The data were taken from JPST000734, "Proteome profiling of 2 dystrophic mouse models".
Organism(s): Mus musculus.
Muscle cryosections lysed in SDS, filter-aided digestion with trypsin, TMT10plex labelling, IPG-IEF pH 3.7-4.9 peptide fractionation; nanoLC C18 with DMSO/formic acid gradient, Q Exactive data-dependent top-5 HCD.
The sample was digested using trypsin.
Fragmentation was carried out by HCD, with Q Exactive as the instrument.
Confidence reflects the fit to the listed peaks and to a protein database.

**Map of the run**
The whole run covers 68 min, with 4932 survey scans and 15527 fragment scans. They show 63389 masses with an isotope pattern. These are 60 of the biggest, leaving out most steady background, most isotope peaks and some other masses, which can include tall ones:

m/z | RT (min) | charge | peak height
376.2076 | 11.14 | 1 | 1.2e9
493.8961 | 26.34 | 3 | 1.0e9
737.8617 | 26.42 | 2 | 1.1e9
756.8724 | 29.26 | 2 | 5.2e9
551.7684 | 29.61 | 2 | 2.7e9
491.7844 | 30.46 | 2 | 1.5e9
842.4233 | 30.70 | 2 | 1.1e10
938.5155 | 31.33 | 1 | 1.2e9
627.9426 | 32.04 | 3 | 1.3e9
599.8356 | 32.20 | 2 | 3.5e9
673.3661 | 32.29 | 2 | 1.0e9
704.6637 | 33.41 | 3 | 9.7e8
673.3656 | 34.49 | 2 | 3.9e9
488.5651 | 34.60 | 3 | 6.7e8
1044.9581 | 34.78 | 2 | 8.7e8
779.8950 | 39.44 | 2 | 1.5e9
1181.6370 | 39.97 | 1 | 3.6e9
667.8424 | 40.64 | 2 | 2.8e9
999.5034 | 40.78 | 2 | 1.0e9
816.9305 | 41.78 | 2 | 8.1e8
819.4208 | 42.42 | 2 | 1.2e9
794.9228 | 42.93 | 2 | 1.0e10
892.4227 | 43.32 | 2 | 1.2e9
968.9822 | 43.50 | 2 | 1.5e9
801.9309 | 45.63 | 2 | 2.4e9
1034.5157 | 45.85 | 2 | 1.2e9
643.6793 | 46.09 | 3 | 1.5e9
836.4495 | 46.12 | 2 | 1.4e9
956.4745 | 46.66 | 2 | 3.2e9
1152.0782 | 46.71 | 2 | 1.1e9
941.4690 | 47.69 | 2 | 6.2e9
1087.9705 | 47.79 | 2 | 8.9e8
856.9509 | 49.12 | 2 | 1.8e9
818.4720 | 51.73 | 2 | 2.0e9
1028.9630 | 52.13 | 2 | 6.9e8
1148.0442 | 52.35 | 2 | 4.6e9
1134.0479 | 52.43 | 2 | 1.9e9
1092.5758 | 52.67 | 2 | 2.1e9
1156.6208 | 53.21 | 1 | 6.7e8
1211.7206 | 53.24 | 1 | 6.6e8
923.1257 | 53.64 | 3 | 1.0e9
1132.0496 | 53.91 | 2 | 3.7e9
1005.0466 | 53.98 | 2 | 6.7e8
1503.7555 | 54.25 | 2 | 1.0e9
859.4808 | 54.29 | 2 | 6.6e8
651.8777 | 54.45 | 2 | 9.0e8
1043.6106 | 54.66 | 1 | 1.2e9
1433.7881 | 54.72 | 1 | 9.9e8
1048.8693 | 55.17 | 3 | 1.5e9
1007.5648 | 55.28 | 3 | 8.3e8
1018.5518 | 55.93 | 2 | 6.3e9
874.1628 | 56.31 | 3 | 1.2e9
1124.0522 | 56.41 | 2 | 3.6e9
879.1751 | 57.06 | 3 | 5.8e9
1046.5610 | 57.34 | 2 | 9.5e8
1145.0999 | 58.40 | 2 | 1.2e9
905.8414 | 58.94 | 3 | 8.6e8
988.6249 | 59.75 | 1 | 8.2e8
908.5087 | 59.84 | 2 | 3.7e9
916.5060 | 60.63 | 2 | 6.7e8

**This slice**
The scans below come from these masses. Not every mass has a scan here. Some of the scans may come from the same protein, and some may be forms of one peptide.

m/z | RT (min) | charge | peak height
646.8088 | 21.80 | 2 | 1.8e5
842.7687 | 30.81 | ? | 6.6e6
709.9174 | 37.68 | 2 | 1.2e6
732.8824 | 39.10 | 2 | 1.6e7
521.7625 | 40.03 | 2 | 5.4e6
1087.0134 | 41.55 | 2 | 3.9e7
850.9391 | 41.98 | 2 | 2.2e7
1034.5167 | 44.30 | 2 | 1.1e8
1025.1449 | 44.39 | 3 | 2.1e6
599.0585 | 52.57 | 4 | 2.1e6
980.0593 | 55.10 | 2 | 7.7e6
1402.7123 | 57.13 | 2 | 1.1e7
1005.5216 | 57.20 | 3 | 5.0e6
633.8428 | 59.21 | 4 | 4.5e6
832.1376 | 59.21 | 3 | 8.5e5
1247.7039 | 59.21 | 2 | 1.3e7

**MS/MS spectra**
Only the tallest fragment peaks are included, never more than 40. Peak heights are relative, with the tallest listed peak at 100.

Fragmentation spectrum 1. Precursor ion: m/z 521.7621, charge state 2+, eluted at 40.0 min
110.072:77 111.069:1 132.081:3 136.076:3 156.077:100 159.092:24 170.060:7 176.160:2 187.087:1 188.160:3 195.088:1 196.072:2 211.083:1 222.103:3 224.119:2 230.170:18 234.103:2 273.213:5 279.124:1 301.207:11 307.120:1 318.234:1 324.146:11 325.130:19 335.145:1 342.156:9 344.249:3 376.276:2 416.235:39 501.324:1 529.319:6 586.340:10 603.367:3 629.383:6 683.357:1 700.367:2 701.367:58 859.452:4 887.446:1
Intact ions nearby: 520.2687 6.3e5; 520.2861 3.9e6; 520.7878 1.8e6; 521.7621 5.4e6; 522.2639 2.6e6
Peak labels: y1 +H (156.077); y2 +W (342.156); b1 +[TMT6plex]-A (301.207); b2 +D (416.235); b3 +L (529.319); b4 +G (586.340); b5 +D (701.367); b6 +W (887.446); y2-H2O (324.146); b5-H2O (683.357); a1 (273.213); a3 (501.324); a6 (859.452); Imm-H (110.072); Imm-W (159.092); whole tag (230.170)
Sequence: [TMT6plex]-ADLGDWH
How sure: 99%
Protein: Titin (Ttn, A2ASS6)

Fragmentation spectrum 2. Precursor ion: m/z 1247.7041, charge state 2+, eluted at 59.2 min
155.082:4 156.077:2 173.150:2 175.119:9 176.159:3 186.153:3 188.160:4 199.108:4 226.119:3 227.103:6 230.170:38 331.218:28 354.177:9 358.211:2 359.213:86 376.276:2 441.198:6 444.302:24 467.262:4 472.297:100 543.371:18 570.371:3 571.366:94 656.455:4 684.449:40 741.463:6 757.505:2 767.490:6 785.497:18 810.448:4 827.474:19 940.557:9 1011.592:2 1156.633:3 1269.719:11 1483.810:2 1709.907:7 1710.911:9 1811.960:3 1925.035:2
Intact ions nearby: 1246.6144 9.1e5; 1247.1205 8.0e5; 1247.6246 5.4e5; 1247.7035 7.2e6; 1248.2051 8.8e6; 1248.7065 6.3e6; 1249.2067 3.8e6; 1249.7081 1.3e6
Peak labels: y1 +R (175.119); y8 (827.474); y9 +I (940.557); y11 +SE (1156.633); y12 +L (1269.719); y14 +VD (1483.810); y16 +PE (1709.907); b1 +[TMT6plex]-E (359.213); b2 +L (472.297); b3 +V (571.366); b4 +I (684.449); b5 +T (785.497); b7 +PE (1011.592); y8-NH3 (810.448); b5-H2O (767.490); a1 (331.218); a2 (444.302); a3 (543.371); a4 (656.455); a5 (757.505); internal PG (155.082); internal TP (199.108); internal PGA (226.119); internal PE (227.103); internal PGAQ (354.177); internal PEVD (441.198); internal PGAQI (467.262); whole tag (230.170); y16+i (1710.911)
Sequence: [TMT6plex]-ELVITPEVDLSEIPGAQISVR
How sure: 99%
Protein: Titin (Ttn, A2ASS6)

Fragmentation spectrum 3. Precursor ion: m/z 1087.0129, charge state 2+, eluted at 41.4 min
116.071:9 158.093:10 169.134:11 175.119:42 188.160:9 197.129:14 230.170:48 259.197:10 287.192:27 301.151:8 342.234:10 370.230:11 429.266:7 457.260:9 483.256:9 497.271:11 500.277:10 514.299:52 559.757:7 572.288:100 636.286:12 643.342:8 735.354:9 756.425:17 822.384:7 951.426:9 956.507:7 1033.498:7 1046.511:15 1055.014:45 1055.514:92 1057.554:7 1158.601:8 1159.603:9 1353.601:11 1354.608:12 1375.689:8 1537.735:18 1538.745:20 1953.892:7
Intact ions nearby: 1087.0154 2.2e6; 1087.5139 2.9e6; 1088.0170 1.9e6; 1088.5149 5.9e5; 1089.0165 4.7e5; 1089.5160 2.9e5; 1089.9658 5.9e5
Peak labels: y1 +R (175.119); y4 +PVE[Methyl] (514.299); y5 +E (643.342); y6 +I (756.425); y8 +AE (956.507); y9 +T (1057.554); y10 +T (1158.601); y13 +YSE (1537.735); b1 +[TMT6plex]-G (287.192); b4 +M[Oxidation]SD (636.286); y1-NH3 (158.093); y2-NH3 (301.151); y4-NH3 (497.271); b2-CH4SO (370.230); b3-CH4SO (457.260); b4-CH4SO (572.288); b5-CH4SO (735.354); b6-CH4SO (822.384); b7-CH4SO (951.426); b11-CH4SO (1353.601); a1 (259.197); parent-CH4SO(2+) (1055.014); whole tag (230.170); parent-CH4SO(2+)+i (1055.514); y10+i (1159.603); b11-CH4SO+i (1354.608); y13+i (1538.745)
Sequence: [TMT6plex]-GM[Oxidation]SDYSETTAEIEPVE[Methyl]R
How sure: 90%
Protein: Titin (Ttn, A2ASS6)

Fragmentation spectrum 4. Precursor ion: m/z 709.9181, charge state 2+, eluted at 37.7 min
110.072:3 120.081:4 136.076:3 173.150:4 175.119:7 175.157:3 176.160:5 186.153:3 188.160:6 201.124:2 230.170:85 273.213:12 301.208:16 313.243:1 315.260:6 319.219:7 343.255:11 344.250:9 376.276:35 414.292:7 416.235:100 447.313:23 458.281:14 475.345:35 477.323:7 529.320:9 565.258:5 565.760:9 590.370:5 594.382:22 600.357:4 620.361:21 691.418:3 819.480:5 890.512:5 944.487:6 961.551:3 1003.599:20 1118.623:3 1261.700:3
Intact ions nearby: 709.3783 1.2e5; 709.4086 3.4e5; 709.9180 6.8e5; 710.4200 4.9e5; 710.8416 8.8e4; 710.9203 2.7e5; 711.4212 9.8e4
Peak labels: y1 +K[TMT6plex] (376.276); y2 +V (475.345); y3 +D (590.370); y4 +T (691.418); y6 +GA (819.480); y7 +A (890.512); y8 +I (1003.599); y9 +N[Deamidated] (1118.623); b1 +[TMT6plex]-A (301.208); b2 +N[Deamidated] (416.235); b3 +I (529.320); b4 +A (600.357); b8 (944.487); a1 (273.213); whole tag (230.170)
Sequence: [TMT6plex]-AN[Deamidated]IAGATDVK[TMT6plex]
How sure: 99%
Protein: Titin (Ttn, A2ASS6)

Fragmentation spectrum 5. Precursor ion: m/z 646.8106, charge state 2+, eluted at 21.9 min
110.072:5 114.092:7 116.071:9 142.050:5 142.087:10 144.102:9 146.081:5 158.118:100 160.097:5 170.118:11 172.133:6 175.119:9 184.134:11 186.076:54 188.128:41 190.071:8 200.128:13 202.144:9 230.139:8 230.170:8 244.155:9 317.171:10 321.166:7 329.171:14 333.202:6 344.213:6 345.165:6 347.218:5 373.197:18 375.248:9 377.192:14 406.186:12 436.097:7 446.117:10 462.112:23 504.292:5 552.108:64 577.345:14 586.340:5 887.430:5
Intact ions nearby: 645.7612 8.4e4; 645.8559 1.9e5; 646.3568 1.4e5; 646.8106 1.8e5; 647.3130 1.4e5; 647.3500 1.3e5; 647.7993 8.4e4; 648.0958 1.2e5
Peak labels: y1 +R (175.119); y3 +AC[Carbamidomethyl] (406.186); b1 +[TMT6plex]-N (344.213); b3 +LE (586.340); b6 +ADD (887.430); whole tag (230.170)
Sequence: [TMT6plex]-NLEADDAC[Carbamidomethyl]R
How sure: 90%
Protein: Lethal(2) giant larvae protein homolog 1 (Llgl1, A0A0R4J0S4)

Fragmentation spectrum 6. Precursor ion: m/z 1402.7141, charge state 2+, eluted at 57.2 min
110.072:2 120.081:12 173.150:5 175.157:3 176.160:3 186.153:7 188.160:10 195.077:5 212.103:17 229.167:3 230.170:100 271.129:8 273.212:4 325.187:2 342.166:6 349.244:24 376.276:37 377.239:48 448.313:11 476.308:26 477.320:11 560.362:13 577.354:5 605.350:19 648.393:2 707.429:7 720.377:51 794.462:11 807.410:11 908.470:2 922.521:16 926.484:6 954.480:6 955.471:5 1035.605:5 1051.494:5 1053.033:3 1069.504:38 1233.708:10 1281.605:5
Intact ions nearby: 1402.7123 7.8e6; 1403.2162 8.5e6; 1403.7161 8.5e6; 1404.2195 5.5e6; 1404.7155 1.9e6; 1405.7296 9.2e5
Peak labels: y1 +K[TMT6plex] (376.276); y2 +T (477.320); b1 +[TMT6plex]-F (377.239); b2 +V (476.308); b3 +E (605.350); b4 +D (720.377); b5 +S (807.410); b6 +F (954.480); b7 +D (1069.504); y3-CH4SO (560.362); y4-CH4SO (707.429); y5-CH4SO (794.462); y7-CH4SO (922.521); y8-CH4SO (1035.605); y10-CH4SO (1233.708); b7-H2O (1051.494); a1 (349.244); a2 (448.313); a3 (577.354); a6 (926.484); internal PN (212.103); internal PNI (325.187); Imm-F (120.081); whole tag (230.170)
Sequence: [TMT6plex]-FVEDSFDPNINPTIGASFM[Oxidation]TK[TMT6plex]
How sure: 90%
Protein: Ras-related protein Rab-22A (Rab22a, P35285)

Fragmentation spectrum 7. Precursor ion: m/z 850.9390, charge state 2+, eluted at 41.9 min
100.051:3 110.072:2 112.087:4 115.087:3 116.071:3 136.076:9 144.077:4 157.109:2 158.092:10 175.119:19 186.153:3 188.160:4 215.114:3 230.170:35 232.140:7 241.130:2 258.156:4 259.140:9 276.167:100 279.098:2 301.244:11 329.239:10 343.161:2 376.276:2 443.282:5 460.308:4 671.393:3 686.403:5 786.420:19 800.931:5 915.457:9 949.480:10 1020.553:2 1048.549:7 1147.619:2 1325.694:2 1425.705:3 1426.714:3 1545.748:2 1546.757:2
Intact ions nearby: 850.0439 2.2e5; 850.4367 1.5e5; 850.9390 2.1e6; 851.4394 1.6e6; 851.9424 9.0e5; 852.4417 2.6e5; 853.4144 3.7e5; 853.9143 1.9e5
Peak labels: y1 +R (175.119); y2 +T (276.167); y7 (915.457); b1 +[TMT6plex]-V (329.239); b2 +N (443.282); b3 +K[Succinyl] (671.393); b4 +D (786.420); b5 +Y (949.480); b6 +V (1048.549); b7 +V (1147.619); b9 +YD (1425.705); y1-H2O (157.109); y1-NH3 (158.092); y2-H2O (258.156); y2-NH3 (259.140); a1 (301.244); a6 (1020.553); internal DY (279.098); internal NK[Succinyl] (343.161); Imm-R-NH3 (112.087); Imm-Y (136.076); whole tag (230.170); b9+i (1426.714)
Sequence: [TMT6plex]-VNK[Succinyl]DYVVYDTR
How sure: 90%
Protein: Titin (Ttn, A2ASS6)

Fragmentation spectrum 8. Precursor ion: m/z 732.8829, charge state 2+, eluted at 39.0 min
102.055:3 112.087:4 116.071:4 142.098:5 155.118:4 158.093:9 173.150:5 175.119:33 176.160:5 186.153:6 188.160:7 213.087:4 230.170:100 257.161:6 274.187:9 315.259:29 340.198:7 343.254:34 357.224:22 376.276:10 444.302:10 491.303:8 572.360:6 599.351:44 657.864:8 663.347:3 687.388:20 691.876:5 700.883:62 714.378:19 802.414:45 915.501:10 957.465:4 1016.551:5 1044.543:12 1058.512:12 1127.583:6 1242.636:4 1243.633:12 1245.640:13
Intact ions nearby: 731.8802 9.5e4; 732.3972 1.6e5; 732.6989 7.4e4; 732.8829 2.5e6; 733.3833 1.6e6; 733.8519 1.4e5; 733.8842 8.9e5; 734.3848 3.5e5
Peak labels: y1 +R (175.119); y2 +V (274.187); y5 +LEM[Oxidation] (663.347); b1 +[TMT6plex]-L (343.254); b2 +T (444.302); b3 +Q (572.360); b4 +D (687.388); b5 +D (802.414); b6 +L (915.501); b7 +E (1044.543); y1-NH3 (158.093); y2-NH3 (257.161); y3-CH4SO (357.224); y5-CH4SO (599.351); y6-CH4SO (714.378); y8-CH4SO (957.465); y9-CH4SO (1058.512); b8-CH4SO (1127.583); a1 (315.259); a7 (1016.551); parent-CH4SO(2+) (700.883); Imm-E (102.055); Imm-R-NH3 (112.087); whole tag (230.170)
Sequence: [TMT6plex]-LTQDDLEM[Oxidation]VR
How sure: 99%
Protein: Titin (Ttn, A2ASS6)

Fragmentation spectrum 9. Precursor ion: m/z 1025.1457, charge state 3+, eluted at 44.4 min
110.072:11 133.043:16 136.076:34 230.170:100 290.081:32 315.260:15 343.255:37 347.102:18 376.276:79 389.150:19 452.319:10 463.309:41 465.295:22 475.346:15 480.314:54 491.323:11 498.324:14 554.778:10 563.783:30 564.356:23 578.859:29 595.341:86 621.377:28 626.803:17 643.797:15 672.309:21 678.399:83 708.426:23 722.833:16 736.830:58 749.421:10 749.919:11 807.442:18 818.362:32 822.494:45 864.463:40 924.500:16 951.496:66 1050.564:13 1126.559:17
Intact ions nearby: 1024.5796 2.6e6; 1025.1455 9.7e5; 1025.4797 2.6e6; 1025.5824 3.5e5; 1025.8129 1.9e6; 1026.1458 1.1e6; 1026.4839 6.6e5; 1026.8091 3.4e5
Peak labels: y1 +K[TMT6plex] (376.276); y2 +S (463.309); y3 +T (564.356); y4 +G (621.377); y5 +G (678.399); y6 +E (807.442); y7 +G (864.463); y8 +S (951.496); y9 +V (1050.564); b1 +[TMT6plex]-I (343.255); b2 +H (480.314); b3 +N[Deamidated] (595.341); b4 +L (708.426); b6 +SE (924.500); b8 +SD (1126.559); b8(2+) (563.783); b9(2+) +C[Carbamidomethyl] (643.797); b10(2+) +G (672.309); b11(2+) +E (736.830); b12(2+) +Y (818.362); b8-H2O(2+) (554.778); a1 (315.260); a2 (452.319); internal C[Carbamidomethyl]E (290.081); internal C[Carbamidomethyl]GE (347.102); internal VC[Carbamidomethyl]E (389.150); Imm-H (110.072); Imm-C(cam) (133.043); Imm-Y (136.076); whole tag (230.170)
Sequence: [TMT6plex]-IHN[Deamidated]LSESDC[Carbamidomethyl]GEYVC[Carbamidomethyl]EVSGEGGTSK[TMT6plex]
How sure: 99%
Protein: Titin (Ttn, A2ASS6)

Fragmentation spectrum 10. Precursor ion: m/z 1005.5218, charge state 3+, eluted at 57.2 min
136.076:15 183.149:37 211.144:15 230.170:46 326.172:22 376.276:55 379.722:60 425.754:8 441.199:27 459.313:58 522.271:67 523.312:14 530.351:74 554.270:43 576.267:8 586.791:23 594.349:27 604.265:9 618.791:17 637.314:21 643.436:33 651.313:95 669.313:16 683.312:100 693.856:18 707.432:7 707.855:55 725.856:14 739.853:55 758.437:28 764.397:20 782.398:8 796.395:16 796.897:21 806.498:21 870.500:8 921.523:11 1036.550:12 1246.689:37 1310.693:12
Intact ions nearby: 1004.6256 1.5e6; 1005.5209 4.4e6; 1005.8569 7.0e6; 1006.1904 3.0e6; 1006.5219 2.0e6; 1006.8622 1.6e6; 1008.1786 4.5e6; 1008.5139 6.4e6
Peak labels: y1 +K[TMT6plex] (376.276); y2 +M[Oxidation] (523.312); y3 +A (594.349); y4 +L (707.432); y5 +Y (870.500); y9 (1310.693); b5 (758.437); b5(2+) (379.722); b8(2+) +M[Oxidation]SD (554.270); b9(2+) +E (618.791); b10(2+) +E (683.312); b11(2+) +L (739.853); b12(2+) +L (796.395); y2-CH4SO (459.313); y3-CH4SO (530.351); y4-CH4SO (643.436); y5-CH4SO (806.498); y6-CH4SO (921.523); y7-CH4SO (1036.550); y9-CH4SO (1246.689); internal PID (326.172); internal PIDD (441.199); internal PIDDY (604.265); Imm-Y (136.076); whole tag (230.170); b12(2+)+i (796.897)
Sequence: [TMT6plex]-RSLGDM[Oxidation]SDEELLLPIDDYLAM[Oxidation]K[TMT6plex]
How sure: 99%
Protein: Titin (Ttn, A2ASS6)

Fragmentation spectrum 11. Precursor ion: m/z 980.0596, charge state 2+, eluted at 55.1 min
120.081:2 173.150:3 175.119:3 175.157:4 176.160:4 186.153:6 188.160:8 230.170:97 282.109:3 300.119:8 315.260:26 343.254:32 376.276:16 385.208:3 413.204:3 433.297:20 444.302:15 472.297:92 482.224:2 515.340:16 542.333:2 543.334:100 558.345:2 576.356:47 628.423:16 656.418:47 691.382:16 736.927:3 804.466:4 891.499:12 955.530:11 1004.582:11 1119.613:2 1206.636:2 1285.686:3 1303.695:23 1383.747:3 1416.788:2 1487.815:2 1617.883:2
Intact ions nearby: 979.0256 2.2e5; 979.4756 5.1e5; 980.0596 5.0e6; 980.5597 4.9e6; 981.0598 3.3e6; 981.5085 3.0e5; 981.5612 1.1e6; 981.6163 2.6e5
Peak labels: y1 +K[TMT6plex] (376.276); y2 +G (433.297); y3 +E[Methyl] (576.356); y4 +D (691.382); y5 +I (804.466); y6 +S (891.499); y7 +I (1004.582); y8 +D (1119.613); y9 +S (1206.636); y10 +P (1303.695); y11 +L (1416.788); y12 +A (1487.815); b1 +[TMT6plex]-I (343.254); b2 +E (472.297); b3 +A (543.334); b4 +L (656.418); b7 +PSD (955.530); b11 (1383.747); y3-H2O (558.345); y10-H2O (1285.686); a1 (315.260); a2 (444.302); a3 (515.340); a4 (628.423); internal PSD-H2O (282.109); internal PSD (300.119); internal LPSD (413.204); whole tag (230.170)
Sequence: [TMT6plex]-IEALPSDISIDE[Methyl]GK[TMT6plex]
How sure: 90%
Protein: Titin (Ttn, A2ASS6)

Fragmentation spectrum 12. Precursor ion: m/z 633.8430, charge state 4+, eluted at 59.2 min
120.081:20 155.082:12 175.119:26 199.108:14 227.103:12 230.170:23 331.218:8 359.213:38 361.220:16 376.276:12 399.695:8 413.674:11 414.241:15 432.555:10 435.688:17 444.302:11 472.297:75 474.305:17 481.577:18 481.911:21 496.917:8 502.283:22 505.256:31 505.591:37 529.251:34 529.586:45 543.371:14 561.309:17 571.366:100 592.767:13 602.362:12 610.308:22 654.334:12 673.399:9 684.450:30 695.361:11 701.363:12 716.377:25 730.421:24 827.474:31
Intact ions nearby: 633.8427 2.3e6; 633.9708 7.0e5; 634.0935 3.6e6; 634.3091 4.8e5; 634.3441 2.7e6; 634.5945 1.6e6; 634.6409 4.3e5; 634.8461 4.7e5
Relative to scan 2, this peptide measures about 37.95 Da heavier. Recurring here: scan 2's b1, b2, b3, b4, y1 and y8.
Peak labels: y1 +R (175.119); y3 +SV (361.220); y4 +I (474.305); y5 +Q (602.362); y6 +A (673.399); y7 +G (730.421); y8 +P (827.474); y8(2+) (414.241); y12(2+) (654.334); b1 +[TMT6plex]-E (359.213); b2 +L (472.297); b3 +V (571.366); b4 +I (684.450); a1 (331.218); a2 (444.302); a3 (543.371); internal PG (155.082); internal TP (199.108); internal PE (227.103); whole tag (230.170)
Sequence: [TMT6plex]-ELVITPEVDLSEIPGAQISVR and a calcium ion in place of two protons (+37.947 Da), position not fixed by the fragments
How sure: 90%
Protein: Titin (Ttn, A2ASS6)

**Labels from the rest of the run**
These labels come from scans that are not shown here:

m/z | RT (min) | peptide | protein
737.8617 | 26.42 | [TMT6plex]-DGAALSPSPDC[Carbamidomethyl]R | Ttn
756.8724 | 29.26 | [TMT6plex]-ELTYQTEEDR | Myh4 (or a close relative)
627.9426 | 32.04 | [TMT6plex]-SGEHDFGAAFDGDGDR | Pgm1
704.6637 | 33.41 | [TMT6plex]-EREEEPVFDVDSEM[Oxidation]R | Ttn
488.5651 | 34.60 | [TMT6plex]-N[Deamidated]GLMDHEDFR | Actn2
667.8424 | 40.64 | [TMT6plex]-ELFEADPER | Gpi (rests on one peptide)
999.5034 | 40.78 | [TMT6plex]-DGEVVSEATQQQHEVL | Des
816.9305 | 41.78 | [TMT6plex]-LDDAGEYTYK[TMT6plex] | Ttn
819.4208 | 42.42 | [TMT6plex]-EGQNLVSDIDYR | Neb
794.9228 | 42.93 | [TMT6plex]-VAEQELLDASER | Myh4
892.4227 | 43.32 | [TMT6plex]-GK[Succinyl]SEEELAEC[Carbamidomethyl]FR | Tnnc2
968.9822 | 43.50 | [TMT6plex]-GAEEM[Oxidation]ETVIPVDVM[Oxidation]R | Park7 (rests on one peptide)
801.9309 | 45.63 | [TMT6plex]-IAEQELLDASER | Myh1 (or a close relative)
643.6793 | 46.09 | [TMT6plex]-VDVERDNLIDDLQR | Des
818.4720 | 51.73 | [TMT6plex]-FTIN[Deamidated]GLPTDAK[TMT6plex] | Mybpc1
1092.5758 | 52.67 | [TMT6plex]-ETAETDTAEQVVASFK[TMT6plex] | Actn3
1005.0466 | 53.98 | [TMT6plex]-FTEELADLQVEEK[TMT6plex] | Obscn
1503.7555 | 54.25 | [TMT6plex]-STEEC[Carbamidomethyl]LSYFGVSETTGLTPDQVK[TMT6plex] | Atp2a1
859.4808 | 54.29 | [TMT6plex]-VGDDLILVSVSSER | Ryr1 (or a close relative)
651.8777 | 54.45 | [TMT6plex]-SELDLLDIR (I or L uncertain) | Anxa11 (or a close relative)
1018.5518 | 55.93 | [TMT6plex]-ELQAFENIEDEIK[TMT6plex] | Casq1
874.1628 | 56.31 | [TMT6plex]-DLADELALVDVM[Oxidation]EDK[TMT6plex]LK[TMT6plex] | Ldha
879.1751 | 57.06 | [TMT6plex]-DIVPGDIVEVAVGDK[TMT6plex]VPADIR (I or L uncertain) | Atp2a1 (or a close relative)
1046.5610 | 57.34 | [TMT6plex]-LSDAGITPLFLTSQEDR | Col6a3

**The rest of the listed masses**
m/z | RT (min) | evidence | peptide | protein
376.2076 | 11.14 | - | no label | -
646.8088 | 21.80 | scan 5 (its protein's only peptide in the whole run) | [TMT6plex]-NLEADDAC[Carbamidomethyl]R | Llgl1 (rests on one peptide)
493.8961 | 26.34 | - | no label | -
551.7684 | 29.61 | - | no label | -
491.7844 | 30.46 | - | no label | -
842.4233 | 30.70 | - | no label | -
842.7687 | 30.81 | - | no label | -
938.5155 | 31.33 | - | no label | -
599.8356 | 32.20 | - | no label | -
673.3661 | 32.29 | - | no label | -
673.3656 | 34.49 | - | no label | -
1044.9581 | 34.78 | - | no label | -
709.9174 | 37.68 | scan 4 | [TMT6plex]-AN[Deamidated]IAGATDVK[TMT6plex] | Ttn
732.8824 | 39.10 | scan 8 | [TMT6plex]-LTQDDLEM[Oxidation]VR | Ttn
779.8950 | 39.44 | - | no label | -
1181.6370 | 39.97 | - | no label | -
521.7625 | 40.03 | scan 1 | [TMT6plex]-ADLGDWH | Ttn
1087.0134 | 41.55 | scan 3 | [TMT6plex]-GM[Oxidation]SDYSETTAEIEPVE[Methyl]R | Ttn
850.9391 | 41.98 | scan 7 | [TMT6plex]-VNK[Succinyl]DYVVYDTR | Ttn
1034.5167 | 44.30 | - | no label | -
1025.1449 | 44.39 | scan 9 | [TMT6plex]-IHN[Deamidated]LSESDC[Carbamidomethyl]GEYVC[Carbamidomethyl]EVSGEGGTSK[TMT6plex] | Ttn
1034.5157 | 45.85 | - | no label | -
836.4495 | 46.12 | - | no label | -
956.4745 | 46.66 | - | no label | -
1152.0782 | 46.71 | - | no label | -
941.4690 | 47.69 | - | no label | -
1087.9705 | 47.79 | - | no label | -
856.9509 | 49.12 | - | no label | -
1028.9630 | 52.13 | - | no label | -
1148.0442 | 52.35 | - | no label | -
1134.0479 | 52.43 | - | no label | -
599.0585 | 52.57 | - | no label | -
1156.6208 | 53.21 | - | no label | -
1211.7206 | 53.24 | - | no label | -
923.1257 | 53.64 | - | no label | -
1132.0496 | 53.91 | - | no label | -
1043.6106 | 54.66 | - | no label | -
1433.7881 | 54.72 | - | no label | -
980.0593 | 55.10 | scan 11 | [TMT6plex]-IEALPSDISIDE[Methyl]GK[TMT6plex] | Ttn
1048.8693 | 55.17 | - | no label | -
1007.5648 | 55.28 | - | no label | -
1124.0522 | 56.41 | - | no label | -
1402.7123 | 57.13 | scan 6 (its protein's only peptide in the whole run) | [TMT6plex]-FVEDSFDPNINPTIGASFM[Oxidation]TK[TMT6plex] | Rab22a (rests on one peptide)
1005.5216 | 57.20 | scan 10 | [TMT6plex]-RSLGDM[Oxidation]SDEELLLPIDDYLAM[Oxidation]K[TMT6plex] | Ttn
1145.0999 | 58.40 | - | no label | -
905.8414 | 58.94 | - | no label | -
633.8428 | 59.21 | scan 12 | [TMT6plex]-ELVITPEVDLSEIPGAQISVR with a calcium ion in place of two protons (+37.947 Da) (unlocalised) | Ttn
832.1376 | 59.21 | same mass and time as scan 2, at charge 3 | [TMT6plex]-ELVITPEVDLSEIPGAQISVR | Ttn
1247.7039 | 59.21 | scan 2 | [TMT6plex]-ELVITPEVDLSEIPGAQISVR | Ttn
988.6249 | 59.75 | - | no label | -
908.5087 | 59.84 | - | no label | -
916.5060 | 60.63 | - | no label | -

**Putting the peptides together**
- Scans 1, 2, 3, 4, 7, 8, 9, 10, 11 and 12: 9 peptides of Titin (Ttn, A2ASS6). These scans cover residues 29345-29365, 30084-30090, 31078-31088, 31213-31229, 33844-33853, 33874-33895, 34567-34590, 34849-34858 and 35120-35133 of its 35213 residues.